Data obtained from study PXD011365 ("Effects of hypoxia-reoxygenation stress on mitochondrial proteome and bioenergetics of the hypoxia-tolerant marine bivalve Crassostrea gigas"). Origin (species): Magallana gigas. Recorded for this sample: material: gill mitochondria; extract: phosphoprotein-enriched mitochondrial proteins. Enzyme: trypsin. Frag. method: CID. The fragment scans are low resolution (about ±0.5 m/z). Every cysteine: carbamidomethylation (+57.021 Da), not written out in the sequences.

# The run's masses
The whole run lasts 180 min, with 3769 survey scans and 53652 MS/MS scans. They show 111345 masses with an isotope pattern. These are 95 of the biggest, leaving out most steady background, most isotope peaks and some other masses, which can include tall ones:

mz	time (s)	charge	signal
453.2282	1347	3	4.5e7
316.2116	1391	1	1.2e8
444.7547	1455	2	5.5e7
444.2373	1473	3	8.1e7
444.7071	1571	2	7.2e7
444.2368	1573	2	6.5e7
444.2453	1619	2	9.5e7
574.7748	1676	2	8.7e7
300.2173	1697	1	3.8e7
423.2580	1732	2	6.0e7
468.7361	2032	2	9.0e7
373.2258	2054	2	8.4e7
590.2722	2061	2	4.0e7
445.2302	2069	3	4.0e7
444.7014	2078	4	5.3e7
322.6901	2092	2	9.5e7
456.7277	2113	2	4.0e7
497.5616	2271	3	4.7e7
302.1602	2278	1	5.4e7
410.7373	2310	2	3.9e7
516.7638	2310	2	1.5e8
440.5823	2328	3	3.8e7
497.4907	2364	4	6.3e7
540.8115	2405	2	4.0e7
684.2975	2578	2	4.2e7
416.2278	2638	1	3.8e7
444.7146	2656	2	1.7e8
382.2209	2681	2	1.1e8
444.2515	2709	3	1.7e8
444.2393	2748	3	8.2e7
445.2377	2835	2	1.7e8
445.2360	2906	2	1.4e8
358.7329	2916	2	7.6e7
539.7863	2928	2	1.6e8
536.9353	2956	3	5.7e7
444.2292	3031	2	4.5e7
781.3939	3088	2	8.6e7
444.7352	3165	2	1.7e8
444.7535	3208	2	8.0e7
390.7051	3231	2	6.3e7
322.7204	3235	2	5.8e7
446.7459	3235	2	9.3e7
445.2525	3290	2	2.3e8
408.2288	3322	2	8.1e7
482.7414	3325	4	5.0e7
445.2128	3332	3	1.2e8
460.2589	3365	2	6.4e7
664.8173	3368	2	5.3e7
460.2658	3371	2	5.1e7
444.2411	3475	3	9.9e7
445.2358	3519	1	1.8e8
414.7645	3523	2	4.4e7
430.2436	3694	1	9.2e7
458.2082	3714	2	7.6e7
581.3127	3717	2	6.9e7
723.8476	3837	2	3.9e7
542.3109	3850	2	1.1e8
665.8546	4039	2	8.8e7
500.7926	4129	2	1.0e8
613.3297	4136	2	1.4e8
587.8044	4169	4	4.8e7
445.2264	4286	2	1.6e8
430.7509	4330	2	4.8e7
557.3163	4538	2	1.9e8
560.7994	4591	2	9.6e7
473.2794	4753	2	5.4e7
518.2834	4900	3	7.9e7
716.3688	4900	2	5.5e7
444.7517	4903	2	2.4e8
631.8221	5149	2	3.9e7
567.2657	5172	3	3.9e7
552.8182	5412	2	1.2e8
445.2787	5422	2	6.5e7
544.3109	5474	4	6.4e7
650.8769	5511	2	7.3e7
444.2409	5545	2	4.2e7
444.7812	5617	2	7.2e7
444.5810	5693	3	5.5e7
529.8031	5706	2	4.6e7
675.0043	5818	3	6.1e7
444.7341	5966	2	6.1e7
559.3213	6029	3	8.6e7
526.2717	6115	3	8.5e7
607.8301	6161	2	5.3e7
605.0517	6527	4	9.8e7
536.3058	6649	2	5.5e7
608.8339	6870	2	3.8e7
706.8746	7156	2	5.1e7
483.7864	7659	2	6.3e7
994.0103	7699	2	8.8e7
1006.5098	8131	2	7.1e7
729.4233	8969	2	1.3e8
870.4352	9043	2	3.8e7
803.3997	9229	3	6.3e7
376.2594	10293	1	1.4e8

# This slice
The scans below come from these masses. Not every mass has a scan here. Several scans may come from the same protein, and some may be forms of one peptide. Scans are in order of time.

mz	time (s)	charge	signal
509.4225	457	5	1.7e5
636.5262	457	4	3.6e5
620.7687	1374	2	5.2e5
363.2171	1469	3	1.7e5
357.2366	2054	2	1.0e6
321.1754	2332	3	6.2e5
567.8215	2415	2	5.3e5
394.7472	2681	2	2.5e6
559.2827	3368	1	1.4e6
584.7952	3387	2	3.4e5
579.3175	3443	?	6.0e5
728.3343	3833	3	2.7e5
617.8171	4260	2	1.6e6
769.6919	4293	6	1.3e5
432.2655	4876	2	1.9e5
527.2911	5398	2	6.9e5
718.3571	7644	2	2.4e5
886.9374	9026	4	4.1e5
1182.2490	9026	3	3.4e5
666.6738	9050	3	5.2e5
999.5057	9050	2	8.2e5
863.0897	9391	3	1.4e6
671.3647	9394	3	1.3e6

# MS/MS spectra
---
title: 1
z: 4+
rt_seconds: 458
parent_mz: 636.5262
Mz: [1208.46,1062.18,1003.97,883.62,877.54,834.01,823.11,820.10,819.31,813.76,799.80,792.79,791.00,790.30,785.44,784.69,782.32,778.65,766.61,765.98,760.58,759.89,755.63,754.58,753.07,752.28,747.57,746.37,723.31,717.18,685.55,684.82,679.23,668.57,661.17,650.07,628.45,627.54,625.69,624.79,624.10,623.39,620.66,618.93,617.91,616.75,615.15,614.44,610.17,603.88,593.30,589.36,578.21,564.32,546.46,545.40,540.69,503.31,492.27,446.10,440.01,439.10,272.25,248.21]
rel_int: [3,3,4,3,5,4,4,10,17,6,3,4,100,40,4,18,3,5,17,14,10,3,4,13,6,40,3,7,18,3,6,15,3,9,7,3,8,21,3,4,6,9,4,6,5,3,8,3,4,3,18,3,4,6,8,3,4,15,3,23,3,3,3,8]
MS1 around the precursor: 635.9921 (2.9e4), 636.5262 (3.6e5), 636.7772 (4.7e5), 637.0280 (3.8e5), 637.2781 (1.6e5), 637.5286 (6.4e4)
Peak annotations:
y_2 +TK: 248.21
y_5 +SNE: 578.21
y_8 +PSD: 877.54
y_12^2: 668.57
y_12^3: 446.10
y_14^2 +GD: 754.58
y_15^3 +E: 546.46
y_16^2 +E: 883.62
y_19^3 +ASK: 684.82
y_21^3 +SD: 752.28
y_22^3 +D: 790.30
b_5: 492.27
b_12: 1208.46
b_16^2: 834.01
b_22^3: 765.98
y_9^2 or y_14^3: 503.31
y_20^3 or b_21^3: 723.31
y_22-H2O^3 or y_22-NH3^3: 784.69
y_15^2 or y_23^3: 819.31
Possible identities:
1. SSDSDASKEEGDSKDKPSDSNETK, probability 99%
From: RanBD1 domain-containing protein (A0A8W8K9L9, Magallana gigas)

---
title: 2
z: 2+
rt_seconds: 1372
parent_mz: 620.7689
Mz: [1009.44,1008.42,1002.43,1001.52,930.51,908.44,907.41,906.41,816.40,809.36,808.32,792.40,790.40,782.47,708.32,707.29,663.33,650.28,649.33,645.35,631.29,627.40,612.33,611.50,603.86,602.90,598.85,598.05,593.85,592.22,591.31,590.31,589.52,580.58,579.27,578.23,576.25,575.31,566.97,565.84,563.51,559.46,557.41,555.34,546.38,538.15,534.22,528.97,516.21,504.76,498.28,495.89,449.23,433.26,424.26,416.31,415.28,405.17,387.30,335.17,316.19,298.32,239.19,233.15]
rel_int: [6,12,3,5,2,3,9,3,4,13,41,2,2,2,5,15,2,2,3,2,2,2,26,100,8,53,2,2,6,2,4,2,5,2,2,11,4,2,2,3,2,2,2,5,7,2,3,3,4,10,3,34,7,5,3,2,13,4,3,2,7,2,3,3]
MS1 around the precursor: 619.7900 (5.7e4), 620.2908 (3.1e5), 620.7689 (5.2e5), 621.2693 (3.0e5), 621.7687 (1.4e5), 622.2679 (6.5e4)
Peak annotations:
y_2 +CR: 335.17
y_3 +N: 449.23
y_4 +E: 578.23
y_5 +E: 707.29
y_6 +T: 808.32
y_7 +V: 907.41
y_8 +T: 1008.42
y_8^2: 504.76
y_9^2 +T: 555.34
b_2 +MT: 233.15
b_4 +TV: 433.26
b_5 +T: 534.22
b_6 +E: 663.33
b_7 +E: 792.40
b_8 +N: 906.41
y_6-H2O: 790.40
y_8-H2O^2: 495.89
b_3-H2O: 316.19
b_4-H2O: 415.28
b_5-H2O: 516.21
b_6-H2O: 645.35
p-H2O^2: 611.50
b_4-H2O+i: 416.31
y_4+i: 579.27
y_5+i: 708.32
y_6+i: 809.36
y_7+i: 908.44
y_8+i: 1009.44
Possible identities:
1. MTTVTEENCR, probability 99%
From: GPR158/179 extracellular domain-containing protein (CGI_10027607, K1QLY8, Magallana gigas)

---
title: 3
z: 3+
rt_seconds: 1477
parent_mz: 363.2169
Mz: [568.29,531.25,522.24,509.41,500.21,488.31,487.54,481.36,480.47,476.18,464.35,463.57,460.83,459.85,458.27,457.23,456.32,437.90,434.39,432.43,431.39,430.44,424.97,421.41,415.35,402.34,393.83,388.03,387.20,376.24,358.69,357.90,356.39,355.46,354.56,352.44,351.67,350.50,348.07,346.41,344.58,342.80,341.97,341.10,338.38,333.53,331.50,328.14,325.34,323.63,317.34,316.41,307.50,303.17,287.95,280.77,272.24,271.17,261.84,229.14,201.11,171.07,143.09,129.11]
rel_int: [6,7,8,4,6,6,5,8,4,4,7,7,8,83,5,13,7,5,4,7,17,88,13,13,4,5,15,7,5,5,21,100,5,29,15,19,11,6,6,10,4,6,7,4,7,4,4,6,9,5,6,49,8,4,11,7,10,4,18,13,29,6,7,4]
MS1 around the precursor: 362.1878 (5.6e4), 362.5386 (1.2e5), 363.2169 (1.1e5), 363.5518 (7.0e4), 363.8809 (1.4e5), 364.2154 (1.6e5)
Peak annotations: nothing assigned
Possible identities: no confident match

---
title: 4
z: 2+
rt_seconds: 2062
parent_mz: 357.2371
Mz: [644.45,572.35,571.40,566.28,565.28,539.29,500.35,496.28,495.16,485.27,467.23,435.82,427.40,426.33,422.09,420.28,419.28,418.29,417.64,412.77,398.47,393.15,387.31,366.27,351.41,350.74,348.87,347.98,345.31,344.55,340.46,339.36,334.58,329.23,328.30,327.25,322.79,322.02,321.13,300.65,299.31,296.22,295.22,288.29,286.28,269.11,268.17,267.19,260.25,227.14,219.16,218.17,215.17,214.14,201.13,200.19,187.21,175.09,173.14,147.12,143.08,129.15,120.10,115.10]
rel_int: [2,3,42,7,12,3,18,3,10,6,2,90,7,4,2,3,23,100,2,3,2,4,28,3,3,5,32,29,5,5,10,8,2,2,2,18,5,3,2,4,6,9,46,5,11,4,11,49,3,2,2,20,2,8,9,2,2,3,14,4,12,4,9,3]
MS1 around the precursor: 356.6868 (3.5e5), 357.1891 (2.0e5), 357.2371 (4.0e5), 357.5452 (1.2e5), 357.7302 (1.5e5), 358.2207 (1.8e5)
Peak annotations:
y_1 +R: 175.09
y_2 +L: 288.29
y_3 +V: 387.31
y_4 +I: 500.35
y_5 +A: 571.40
y_5^2: 286.28
b_2 +AA: 143.08
b_3 +A: 214.14
b_4 +I: 327.25
b_5 +V: 426.33
b_6 +L: 539.29
a_2: 115.10
y_5+i: 572.35
Possible identities:
1. AAAIVLR, probability 99%
From: NADH dehydrogenase (Ubiquinone) complex I, assembly factor 6 (A0A8W8KC76, Magallana gigas)

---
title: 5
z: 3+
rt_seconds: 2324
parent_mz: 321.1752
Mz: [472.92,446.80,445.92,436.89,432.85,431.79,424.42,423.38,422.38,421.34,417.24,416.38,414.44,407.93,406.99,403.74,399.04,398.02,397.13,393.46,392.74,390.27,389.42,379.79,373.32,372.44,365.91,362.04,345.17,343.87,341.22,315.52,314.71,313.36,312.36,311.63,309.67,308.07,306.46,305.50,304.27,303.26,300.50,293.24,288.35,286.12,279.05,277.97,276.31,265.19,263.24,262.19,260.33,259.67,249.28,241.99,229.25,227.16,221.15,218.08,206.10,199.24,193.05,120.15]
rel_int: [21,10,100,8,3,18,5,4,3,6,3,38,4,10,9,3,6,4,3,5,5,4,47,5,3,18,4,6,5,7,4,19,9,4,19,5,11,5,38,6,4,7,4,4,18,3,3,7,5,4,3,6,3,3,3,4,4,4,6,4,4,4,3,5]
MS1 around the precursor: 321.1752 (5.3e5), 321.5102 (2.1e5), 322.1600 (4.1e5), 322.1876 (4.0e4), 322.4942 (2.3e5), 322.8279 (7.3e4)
Peak annotations:
y_6^2: 309.67
y_7^2 +C: 389.42
y_8^2 +L: 445.92
b_3 +ALC: 345.17
p-H2O^3: 315.52
Possible identities:
1. ALCSALAQK, probability 25%
2. something else, probability 75%
From: Countin-1 (CGI_10018015, K1R157, Magallana gigas), if the peptide is right

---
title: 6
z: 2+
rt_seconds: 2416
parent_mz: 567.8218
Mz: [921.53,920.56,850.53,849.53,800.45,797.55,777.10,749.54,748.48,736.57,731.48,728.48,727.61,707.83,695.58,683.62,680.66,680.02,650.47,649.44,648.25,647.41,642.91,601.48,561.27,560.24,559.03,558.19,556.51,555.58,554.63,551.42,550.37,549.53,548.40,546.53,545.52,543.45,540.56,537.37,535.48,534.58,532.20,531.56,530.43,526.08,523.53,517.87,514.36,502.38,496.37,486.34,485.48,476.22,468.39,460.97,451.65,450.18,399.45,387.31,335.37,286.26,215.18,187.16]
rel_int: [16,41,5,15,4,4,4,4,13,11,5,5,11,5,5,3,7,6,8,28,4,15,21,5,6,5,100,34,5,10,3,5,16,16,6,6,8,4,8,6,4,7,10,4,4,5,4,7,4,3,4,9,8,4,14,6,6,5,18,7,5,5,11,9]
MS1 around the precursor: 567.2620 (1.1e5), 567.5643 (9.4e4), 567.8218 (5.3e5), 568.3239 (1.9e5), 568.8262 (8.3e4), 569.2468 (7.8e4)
Peak annotations:
y_3 +TSK: 335.37
y_5 +NV: 548.40
y_6 +T: 649.44
y_7 +V: 748.48
y_8 +T: 849.53
y_9 +A: 920.56
b_2 +TL: 215.18
b_3 +A: 286.26
b_4 +T: 387.31
b_5 +V: 486.34
b_8 +TNV: 800.45
y_5-H2O: 530.43
y_7-NH3: 731.48
b_5-H2O: 468.39
a_2: 187.16
p-H2O^2: 559.03
y_6+i: 650.47
y_7+i: 749.54
y_8+i: 850.53
y_9+i: 921.53
Possible identities:
1. TLATVTNVTSK, probability 99%
From: Ubiquitin-like domain-containing protein (A0A8W8LZ74, Magallana gigas)

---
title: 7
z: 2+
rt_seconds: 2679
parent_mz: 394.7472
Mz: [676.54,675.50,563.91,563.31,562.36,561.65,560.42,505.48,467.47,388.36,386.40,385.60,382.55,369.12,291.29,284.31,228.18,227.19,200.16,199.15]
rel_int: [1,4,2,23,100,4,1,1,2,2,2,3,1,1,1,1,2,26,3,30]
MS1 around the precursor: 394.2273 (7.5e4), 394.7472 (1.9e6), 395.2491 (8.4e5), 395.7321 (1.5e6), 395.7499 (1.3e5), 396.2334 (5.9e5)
Peak annotations:
y_3 +GSK: 291.29
y_6 +GLT: 562.36
y_7 +I: 675.50
b_2 +II: 227.19
a_2: 199.15
y_6+i: 563.31
y_7+i: 676.54
Possible identities:
1. IIGLTGSK, probability 99%
From: SCO1-like protein, mitochondrial (CGI_10004862, K1QH89, Magallana gigas)

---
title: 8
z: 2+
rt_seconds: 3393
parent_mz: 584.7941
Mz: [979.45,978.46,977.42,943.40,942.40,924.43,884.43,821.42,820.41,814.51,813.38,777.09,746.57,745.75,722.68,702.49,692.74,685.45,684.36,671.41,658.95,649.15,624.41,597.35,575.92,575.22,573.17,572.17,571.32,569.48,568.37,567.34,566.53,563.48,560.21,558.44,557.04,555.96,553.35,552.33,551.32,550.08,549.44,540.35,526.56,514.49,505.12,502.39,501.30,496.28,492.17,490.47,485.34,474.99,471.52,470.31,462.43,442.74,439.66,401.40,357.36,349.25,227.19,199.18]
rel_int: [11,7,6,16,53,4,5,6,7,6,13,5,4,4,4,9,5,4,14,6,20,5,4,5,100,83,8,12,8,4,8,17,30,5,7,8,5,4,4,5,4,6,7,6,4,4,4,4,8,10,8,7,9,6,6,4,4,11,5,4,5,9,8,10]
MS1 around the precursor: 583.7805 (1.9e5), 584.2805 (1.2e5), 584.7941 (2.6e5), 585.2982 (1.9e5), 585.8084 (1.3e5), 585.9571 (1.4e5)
Peak annotations:
y_3 +SSR: 349.25
y_4 +F: 496.28
y_5 +T: 597.35
y_6 +S: 684.36
y_7 +E: 813.38
y_8 +E: 942.40
b_2 +LI: 227.19
b_4 +EE: 485.34
b_5 +S: 572.17
b_7 +TF: 820.41
y_8-H2O: 924.43
a_2: 199.18
p-H2O^2: 575.92
y_6+i: 685.45
y_7+i: 814.51
y_8+i: 943.40
Possible identities:
1. LIEESTFSSR, probability 99%
From: Plexin-A4 (A0A8W8LRW1, Magallana gigas)

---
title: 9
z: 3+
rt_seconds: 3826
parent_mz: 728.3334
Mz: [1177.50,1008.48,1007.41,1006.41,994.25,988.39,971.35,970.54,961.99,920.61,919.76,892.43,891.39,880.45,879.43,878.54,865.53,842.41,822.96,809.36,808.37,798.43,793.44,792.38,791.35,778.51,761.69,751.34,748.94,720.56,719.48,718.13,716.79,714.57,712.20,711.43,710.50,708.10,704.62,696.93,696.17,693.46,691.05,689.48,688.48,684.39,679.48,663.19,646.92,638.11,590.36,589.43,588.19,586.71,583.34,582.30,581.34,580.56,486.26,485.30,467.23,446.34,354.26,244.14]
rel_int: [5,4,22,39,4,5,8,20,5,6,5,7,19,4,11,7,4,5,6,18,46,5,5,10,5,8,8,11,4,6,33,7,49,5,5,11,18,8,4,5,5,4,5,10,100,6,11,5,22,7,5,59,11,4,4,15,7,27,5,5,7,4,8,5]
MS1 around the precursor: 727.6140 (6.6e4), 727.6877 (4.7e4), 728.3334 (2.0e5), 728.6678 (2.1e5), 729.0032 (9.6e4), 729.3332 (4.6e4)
Peak annotations:
y_2 +PK: 244.14
y_5 +DQT: 588.19
y_6 +Y: 751.34
y_7 +G: 808.37
y_8 +A: 879.43
y_11 +PSN: 1177.50
y_11^2: 589.43
y_12^2 +D: 646.92
y_15^2 +YEV: 842.41
b_6: 663.19
b_7 +E: 792.38
b_8 +V: 891.39
b_8^2: 446.34
b_9 +D: 1006.41
b_13^2: 688.48
b_14^2 +G: 716.79
b_15^2 +Y: 798.43
b_18^2 +DQT: 970.54
y_7-NH3: 791.35
b_9-H2O: 988.39
b_13-H2O^2: 679.48
b_14-H2O^2 or b_14-NH3^2: 708.10
b_7+i: 793.44
y_7+i: 809.36
y_8+i: 880.45
b_8+i: 892.43
b_9+i: 1007.41
Possible identities:
1. [+42.0106]-ASGNKYEVDPSNAGYDQTPK, probability 95%
From: Galactosylceramide sulfotransferase (CGI_10015992, K1QNX8, Magallana gigas)

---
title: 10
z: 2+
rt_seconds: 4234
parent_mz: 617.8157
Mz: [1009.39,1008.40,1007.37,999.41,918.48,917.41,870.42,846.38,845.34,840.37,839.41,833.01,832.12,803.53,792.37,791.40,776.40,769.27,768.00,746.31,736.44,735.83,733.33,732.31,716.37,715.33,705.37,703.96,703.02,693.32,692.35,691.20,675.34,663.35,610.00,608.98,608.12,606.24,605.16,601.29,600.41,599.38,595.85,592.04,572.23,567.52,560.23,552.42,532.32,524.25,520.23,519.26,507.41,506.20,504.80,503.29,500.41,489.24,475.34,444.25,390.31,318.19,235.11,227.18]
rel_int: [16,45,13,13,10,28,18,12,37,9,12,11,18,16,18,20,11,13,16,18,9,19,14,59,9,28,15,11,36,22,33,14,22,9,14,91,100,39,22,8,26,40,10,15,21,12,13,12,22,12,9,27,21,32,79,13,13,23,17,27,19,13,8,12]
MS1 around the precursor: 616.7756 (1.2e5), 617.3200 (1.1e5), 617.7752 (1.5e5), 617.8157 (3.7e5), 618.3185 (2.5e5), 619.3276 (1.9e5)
Peak annotations:
y_4: 444.25
y_5 +Q: 572.23
y_6 +C: 732.31
y_7 +I: 845.34
y_8 +Y: 1008.40
y_8^2: 504.80
b_2 +IL: 227.18
b_3 +Y: 390.31
b_4 +I: 503.29
b_5 +C: 663.35
b_6 +Q: 791.40
b_7-H2O: 870.42
a_4: 475.34
y_6+i: 733.33
y_7+i: 846.38
y_8+i: 1009.39
Possible identities:
1. ILYICQPDGR, probability 99%
From: Endoplasmic reticulum lectin 1 (A0A8W8HV18, Magallana gigas)

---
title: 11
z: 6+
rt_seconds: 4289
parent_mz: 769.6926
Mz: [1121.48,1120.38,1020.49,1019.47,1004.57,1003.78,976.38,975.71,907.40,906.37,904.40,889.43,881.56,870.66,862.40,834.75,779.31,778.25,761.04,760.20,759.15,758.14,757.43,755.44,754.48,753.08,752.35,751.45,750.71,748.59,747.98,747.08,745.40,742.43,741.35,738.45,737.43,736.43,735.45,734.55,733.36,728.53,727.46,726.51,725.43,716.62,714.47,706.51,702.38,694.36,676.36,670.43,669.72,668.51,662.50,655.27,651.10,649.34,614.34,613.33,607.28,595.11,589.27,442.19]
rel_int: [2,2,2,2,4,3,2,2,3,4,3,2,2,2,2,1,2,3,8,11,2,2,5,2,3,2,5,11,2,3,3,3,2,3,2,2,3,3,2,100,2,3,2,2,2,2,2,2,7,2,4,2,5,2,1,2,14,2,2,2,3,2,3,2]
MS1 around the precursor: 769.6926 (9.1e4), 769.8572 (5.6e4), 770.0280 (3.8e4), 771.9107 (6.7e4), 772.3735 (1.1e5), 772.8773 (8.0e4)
Peak annotations: nothing assigned
Possible identities: none found

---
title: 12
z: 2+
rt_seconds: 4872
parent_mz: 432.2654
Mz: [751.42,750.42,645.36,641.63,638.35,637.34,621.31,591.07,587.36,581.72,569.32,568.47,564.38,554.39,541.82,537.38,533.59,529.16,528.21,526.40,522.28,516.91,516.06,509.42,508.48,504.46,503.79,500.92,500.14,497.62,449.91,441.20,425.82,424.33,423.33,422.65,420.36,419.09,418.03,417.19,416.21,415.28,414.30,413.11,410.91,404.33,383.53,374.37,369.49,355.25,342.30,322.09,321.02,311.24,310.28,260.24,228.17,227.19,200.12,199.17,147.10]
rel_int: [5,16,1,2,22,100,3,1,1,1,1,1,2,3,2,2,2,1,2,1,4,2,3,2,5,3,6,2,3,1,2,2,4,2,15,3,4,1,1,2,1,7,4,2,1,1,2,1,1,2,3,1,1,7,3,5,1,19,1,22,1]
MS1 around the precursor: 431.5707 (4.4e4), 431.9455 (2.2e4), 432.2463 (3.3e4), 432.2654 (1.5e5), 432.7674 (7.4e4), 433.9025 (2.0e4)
Peak annotations:
y_2 +YK: 310.28
y_4 +VL: 522.28
y_5 +D: 637.34
y_6 +L: 750.42
b_2 +IL: 227.19
b_3 +D: 342.30
b_4 +V: 441.20
b_5 +L: 554.39
a_2: 199.17
y_5+i: 638.35
y_6+i: 751.42
Possible identities:
1. ILDVLYK, probability 98%
From: Plexin-A4 (A0A8W8LRW1, Magallana gigas)

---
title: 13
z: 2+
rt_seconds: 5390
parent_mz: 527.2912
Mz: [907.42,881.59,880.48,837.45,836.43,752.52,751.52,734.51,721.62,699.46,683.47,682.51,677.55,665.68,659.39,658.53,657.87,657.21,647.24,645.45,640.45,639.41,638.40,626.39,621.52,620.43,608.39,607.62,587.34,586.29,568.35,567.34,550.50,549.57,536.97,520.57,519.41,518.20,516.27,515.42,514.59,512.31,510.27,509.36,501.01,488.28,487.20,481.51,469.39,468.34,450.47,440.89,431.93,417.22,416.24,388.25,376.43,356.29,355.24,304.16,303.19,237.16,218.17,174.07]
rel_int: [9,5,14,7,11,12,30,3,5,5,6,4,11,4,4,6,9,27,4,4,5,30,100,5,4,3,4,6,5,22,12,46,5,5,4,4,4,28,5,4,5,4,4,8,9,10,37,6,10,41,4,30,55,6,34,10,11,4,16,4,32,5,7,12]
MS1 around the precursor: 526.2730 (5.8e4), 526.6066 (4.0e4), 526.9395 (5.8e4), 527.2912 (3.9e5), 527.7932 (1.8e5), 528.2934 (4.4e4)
Peak annotations:
y_2 +AK: 218.17
y_3 +H: 355.24
y_4 +L: 468.34
y_5 +V: 567.34
y_6 +A: 638.40
y_7 +I: 751.52
y_7^2: 376.43
y_8 +E: 880.48
y_8^2: 440.89
b_1 +[+42.0106]-M: 174.07
b_2 +E: 303.19
b_3 +I: 416.24
b_4 +A: 487.20
b_5 +V: 586.29
b_6 +L: 699.46
b_7 +H: 836.43
b_8 +A: 907.42
y_6-H2O: 620.43
y_7-NH3: 734.51
y_8-H2O^2: 431.93
a_3: 388.25
p-H2O^2: 518.20
y_3+i: 356.29
b_3+i: 417.22
y_4+i: 469.39
b_4+i: 488.28
y_5+i: 568.35
b_5+i: 587.34
y_6+i: 639.41
y_7+i: 752.52
b_7+i: 837.45
y_8+i: 881.59
Possible identities:
1. [+42.0106]-MEIAVLHAK, probability 99%
From: Ubiquitin-like domain-containing protein (A0A8W8LZ74, Magallana gigas)

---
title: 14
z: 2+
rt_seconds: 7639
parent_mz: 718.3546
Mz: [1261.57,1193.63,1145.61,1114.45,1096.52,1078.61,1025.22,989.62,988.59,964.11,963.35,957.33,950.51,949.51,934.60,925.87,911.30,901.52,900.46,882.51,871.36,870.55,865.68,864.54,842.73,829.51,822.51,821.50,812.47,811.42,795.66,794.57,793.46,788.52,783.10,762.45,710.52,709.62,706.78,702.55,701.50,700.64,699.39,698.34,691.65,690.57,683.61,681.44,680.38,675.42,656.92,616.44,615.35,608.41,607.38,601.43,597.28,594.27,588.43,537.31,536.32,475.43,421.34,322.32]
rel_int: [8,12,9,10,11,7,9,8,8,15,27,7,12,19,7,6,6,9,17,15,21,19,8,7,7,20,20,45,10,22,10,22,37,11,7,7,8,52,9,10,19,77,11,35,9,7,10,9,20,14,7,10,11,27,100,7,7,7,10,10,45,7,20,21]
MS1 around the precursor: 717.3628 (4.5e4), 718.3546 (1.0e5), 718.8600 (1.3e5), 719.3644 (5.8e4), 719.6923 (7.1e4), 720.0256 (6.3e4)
Peak annotations:
y_2 +FR: 322.32
y_3 +V: 421.34
y_4 +D: 536.32
y_5 +A: 607.38
y_7 +TI: 821.50
y_8 +Q: 949.51
y_8^2: 475.43
y_9 +E: 1078.61
y_10 +D: 1193.63
b_5: 615.35
b_7 +TI: 829.51
b_8 +A: 900.46
b_10 +DV: 1114.45
b_11 +F: 1261.57
b_5-H2O: 597.28
b_6-H2O: 698.34
b_7-H2O: 811.42
b_8-H2O: 882.51
b_10-H2O: 1096.52
p-H2O^2: 709.62
y_4+i: 537.31
y_5+i: 608.41
b_6-H2O+i: 699.39
b_7-H2O+i: 812.47
y_7+i: 822.51
b_8+i: 901.52
y_8+i: 950.51
Possible identities:
1. ELDEQTIADVFR, probability 99%
From: Calcyphosin-like protein (CGI_10019267, K1QXF5, Magallana gigas)

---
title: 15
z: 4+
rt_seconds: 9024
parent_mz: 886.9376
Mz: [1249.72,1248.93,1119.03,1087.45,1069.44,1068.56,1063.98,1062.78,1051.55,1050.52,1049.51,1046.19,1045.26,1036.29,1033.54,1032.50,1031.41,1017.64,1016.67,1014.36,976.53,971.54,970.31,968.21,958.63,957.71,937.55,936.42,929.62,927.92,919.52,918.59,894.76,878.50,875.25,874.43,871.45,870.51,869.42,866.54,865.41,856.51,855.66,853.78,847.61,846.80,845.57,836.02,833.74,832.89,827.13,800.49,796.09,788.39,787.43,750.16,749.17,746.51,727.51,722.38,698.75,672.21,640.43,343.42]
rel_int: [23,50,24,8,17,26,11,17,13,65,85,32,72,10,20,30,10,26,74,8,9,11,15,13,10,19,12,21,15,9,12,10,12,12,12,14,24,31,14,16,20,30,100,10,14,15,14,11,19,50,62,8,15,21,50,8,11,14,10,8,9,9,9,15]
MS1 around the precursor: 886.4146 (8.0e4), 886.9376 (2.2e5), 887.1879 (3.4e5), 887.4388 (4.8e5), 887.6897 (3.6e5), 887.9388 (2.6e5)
Peak annotations:
y_3 +PVK: 343.42
y_6 +PSL: 640.43
y_7 +S: 727.51
y_9 +EN: 970.31
y_16^2: 855.66
y_18^2 +PQ: 968.21
y_19^2 +P: 1016.67
y_20^2 +G: 1045.26
y_21^2 +F: 1119.03
y_23^2 +PY: 1248.93
b_7: 865.41
b_8 +A: 936.42
b_9 +I: 1049.51
b_16^2: 918.59
b_9-H2O: 1031.41
b_9-NH3: 1032.50
y_17^2 or b_8-NH3: 919.52
b_8+i: 937.55
b_9-NH3+i: 1033.54
b_9+i: 1050.52
Possible identities:
1. FIDNEFVAIPYFGPPQPGINDNEENSPSLPVK, probability 90%
From: GPR158/179 extracellular domain-containing protein (CGI_10027607, K1QLY8, Magallana gigas)

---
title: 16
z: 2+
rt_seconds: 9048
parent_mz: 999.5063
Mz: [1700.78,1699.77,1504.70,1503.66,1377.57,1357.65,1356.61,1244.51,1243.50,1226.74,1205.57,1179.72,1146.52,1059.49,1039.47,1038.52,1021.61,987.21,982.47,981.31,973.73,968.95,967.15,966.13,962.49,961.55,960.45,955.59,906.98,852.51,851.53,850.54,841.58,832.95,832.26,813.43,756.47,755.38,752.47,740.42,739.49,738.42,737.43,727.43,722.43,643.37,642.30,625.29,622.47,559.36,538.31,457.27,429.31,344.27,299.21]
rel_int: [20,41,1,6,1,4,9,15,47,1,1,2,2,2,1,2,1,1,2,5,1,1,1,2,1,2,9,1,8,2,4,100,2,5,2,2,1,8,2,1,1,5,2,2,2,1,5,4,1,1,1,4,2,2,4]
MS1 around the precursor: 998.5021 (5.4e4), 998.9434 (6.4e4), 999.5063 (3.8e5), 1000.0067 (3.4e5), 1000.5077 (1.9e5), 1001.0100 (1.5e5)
Peak annotations:
y_6: 813.43
y_7 +F: 960.45
y_10 +PSV: 1243.50
y_11 +L: 1356.61
y_12 +F: 1503.66
y_14 +PV: 1699.77
y_14^2: 850.54
y_15^2 +I: 906.98
b_3 +NAI: 299.21
b_6 +PVF: 642.30
b_7 +L: 755.38
b_10 +PSV: 1038.52
b_6-NH3: 625.29
b_7-H2O: 737.43
b_7-NH3: 738.42
b_6+i: 643.37
b_7-NH3+i: 739.49
b_7+i: 756.47
y_7+i: 961.55
b_10+i: 1039.47
y_10+i: 1244.51
y_11+i: 1357.65
y_12+i: 1504.70
y_14+i: 1700.78
Possible identities:
1. NAIPVFLPSVFCDDYLK, probability 99%
From: NADH dehydrogenase (Ubiquinone) complex I, assembly factor 6 (A0A8W8KC76, Magallana gigas)

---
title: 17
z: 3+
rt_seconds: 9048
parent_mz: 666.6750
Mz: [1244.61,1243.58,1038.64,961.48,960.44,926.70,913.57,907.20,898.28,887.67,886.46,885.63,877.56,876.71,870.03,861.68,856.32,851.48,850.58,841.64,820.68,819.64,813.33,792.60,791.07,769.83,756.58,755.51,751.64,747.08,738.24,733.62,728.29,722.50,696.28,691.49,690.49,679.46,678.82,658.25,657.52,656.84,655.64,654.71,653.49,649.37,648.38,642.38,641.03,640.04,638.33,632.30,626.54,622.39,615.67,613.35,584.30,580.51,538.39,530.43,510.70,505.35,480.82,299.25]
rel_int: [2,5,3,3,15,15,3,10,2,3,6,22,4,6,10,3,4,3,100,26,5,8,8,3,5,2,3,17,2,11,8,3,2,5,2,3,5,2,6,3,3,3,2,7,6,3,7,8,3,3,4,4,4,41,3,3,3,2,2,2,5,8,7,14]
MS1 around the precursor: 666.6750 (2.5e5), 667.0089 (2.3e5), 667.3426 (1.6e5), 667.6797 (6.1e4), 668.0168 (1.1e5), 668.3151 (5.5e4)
The same neutral mass as scan 16, in a different charge state and at about the same time. Recurring here: scan 16's b_6, b_7, b_10, y_6, y_7, y_10, y_14^2 and y_15^2.
Peak annotations:
y_4: 538.39
y_5 +D: 653.49
y_6 +C: 813.33
y_7 +F: 960.44
y_8^2 +V: 530.43
y_10 +PS: 1243.58
y_10^2: 622.39
y_11^2 +L: 678.82
y_14^2 +PVF: 850.58
y_15^2 +I: 907.20
b_3 +NAI: 299.25
b_6 +PVF: 642.38
b_7 +L: 755.51
b_10 +PSV: 1038.64
b_15^2: 870.03
b_16^2 +L: 926.70
y_14-H2O^2: 841.64
b_7+i: 756.58
y_7+i: 961.48
y_10+i: 1244.61
Possible identities:
1. NAIPVFLPSVFCDDYLK, probability 99%
From: NADH dehydrogenase (Ubiquinone) complex I, assembly factor 6 (A0A8W8KC76, Magallana gigas)

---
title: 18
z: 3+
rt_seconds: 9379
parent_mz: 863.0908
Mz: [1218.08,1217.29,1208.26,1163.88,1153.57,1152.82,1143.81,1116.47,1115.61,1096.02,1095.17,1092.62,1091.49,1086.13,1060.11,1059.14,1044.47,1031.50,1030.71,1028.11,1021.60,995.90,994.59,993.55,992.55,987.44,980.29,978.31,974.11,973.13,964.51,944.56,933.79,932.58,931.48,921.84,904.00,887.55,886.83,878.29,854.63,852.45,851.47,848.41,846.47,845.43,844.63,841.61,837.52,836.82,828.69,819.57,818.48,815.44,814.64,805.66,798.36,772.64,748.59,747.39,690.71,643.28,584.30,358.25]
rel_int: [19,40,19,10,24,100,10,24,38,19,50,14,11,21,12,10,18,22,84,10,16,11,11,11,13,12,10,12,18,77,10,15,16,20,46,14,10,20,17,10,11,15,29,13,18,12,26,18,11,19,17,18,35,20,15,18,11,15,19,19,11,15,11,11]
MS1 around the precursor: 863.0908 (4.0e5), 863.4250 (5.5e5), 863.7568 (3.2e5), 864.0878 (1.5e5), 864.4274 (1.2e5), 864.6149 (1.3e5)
Peak annotations:
y_3 +NPK: 358.25
y_5 +LL: 584.30
y_6 +Y: 747.39
y_7 +A: 818.48
y_8 +I: 931.48
y_9 +I: 1044.47
y_14^2: 805.66
y_16^2 +DY: 944.56
y_17^2 +G: 973.13
y_18^2 +D: 1030.71
y_19^2 +E: 1095.17
y_20^2 +D: 1152.82
y_21^2 +E: 1217.29
b_9: 978.31
b_19^2: 1059.14
b_20^2 +L: 1115.61
y_7+i: 819.57
y_8+i: 932.58
Possible identities:
1. GPEDEDGDYIVDHTIIAYLLNPK, probability 99%
From: SCO1-like protein, mitochondrial (CGI_10004862, K1QH89, Magallana gigas)

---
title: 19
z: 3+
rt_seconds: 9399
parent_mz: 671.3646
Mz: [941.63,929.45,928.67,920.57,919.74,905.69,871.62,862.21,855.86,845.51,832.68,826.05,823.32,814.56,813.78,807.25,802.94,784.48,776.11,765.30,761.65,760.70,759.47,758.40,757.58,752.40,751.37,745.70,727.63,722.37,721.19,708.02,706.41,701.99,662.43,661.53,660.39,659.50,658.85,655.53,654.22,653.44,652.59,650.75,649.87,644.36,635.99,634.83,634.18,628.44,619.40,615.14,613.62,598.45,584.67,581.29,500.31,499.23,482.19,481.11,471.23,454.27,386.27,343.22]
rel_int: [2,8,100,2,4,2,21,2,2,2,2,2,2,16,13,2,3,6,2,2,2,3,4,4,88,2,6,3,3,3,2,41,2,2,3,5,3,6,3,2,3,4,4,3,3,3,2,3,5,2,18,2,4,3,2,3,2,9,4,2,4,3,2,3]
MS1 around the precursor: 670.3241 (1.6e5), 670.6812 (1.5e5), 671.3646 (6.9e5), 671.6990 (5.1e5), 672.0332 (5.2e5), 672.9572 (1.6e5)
Peak annotations:
y_13^2: 708.02
y_14^2 +V: 757.58
y_15^2 +I: 813.78
y_16^2 +D: 871.62
y_17^2 +N: 928.67
y_17^3: 619.40
b_4: 386.27
b_5 +I: 499.23
b_6 +V: 598.45
b_5+i: 500.31
Possible identities:
1. GVNDIVFDIASVANSHLLK, probability 90%
From: NADH dehydrogenase (Ubiquinone) complex I, assembly factor 6 (A0A8W8KC76, Magallana gigas)

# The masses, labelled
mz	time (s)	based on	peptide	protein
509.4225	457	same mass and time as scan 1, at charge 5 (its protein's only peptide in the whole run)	SSDSDASKEEGDSKDKPSDSNETK	RanBD1 domain-containing protein (A0A8W8K9L9) (rests on one peptide)
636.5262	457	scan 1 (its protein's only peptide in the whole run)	SSDSDASKEEGDSKDKPSDSNETK	RanBD1 domain-containing protein (A0A8W8K9L9) (rests on one peptide)
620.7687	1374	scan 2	MTTVTEENCR	GPR158/179 extracellular domain-containing protein (K1QLY8)
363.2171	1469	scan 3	unassigned	-
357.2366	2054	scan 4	AAAIVLR	NADH dehydrogenase (Ubiquinone) complex I, assembly factor 6 (A0A8W8KC76)
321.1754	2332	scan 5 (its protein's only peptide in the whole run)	ALCSALAQK (only a guess)	Countin-1 (K1R157), if the peptide is right (rests on one peptide)
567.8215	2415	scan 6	TLATVTNVTSK	Ubiquitin-like domain-containing protein (A0A8W8LZ74)
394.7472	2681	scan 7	IIGLTGSK	SCO1-like protein, mitochondrial (K1QH89)
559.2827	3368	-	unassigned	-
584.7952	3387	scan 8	LIEESTFSSR	Plexin-A4 (A0A8W8LRW1)
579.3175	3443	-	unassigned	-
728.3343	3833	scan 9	[+42.0106]-ASGNKYEVDPSNAGYDQTPK	Galactosylceramide sulfotransferase (K1QNX8)
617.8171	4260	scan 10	ILYICQPDGR	Endoplasmic reticulum lectin 1 (A0A8W8HV18)
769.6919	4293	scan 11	unassigned	-
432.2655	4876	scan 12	ILDVLYK	Plexin-A4 (A0A8W8LRW1)
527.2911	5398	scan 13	[+42.0106]-MEIAVLHAK	Ubiquitin-like domain-containing protein (A0A8W8LZ74)
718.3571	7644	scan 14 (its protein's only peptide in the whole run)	ELDEQTIADVFR	Calcyphosin-like protein (K1QXF5) (rests on one peptide)
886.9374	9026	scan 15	FIDNEFVAIPYFGPPQPGINDNEENSPSLPVK	GPR158/179 extracellular domain-containing protein (K1QLY8)
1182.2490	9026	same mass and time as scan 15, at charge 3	FIDNEFVAIPYFGPPQPGINDNEENSPSLPVK	GPR158/179 extracellular domain-containing protein (K1QLY8)
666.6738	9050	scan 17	NAIPVFLPSVFCDDYLK	NADH dehydrogenase (Ubiquinone) complex I, assembly factor 6 (A0A8W8KC76)
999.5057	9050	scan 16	NAIPVFLPSVFCDDYLK	NADH dehydrogenase (Ubiquinone) complex I, assembly factor 6 (A0A8W8KC76)
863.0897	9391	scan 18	GPEDEDGDYIVDHTIIAYLLNPK	SCO1-like protein, mitochondrial (K1QH89)
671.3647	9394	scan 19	GVNDIVFDIASVANSHLLK	NADH dehydrogenase (Ubiquinone) complex I, assembly factor 6 (A0A8W8KC76)

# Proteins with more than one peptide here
- Scans 2 and 15: 2 peptides of GPR158/179 extracellular domain-containing protein (CGI_10027607, K1QLY8, Magallana gigas). These scans cover residues 42-51 and 248-279 of its 901 residues.
- Scans 4, 16, 17 and 19: 3 peptides of NADH dehydrogenase (Ubiquinone) complex I, assembly factor 6 (A0A8W8KC76, Magallana gigas). These scans cover residues 78-84, 248-266 and 277-293 of its 326 residues.
- Scans 6 and 13: 2 peptides of Ubiquitin-like domain-containing protein (A0A8W8LZ74, Magallana gigas). These scans cover residues 1-9 and 13-23 of its 139 residues.
- Scans 7 and 18: 2 peptides of SCO1-like protein, mitochondrial (CGI_10004862, K1QH89, Magallana gigas). These scans cover residues 142-149 and 166-188 of its 220 residues.
- Scans 8 and 12: 2 peptides of Plexin-A4 (A0A8W8LRW1, Magallana gigas). These scans cover residues 913-922 and 1475-1481 of its 1855 residues.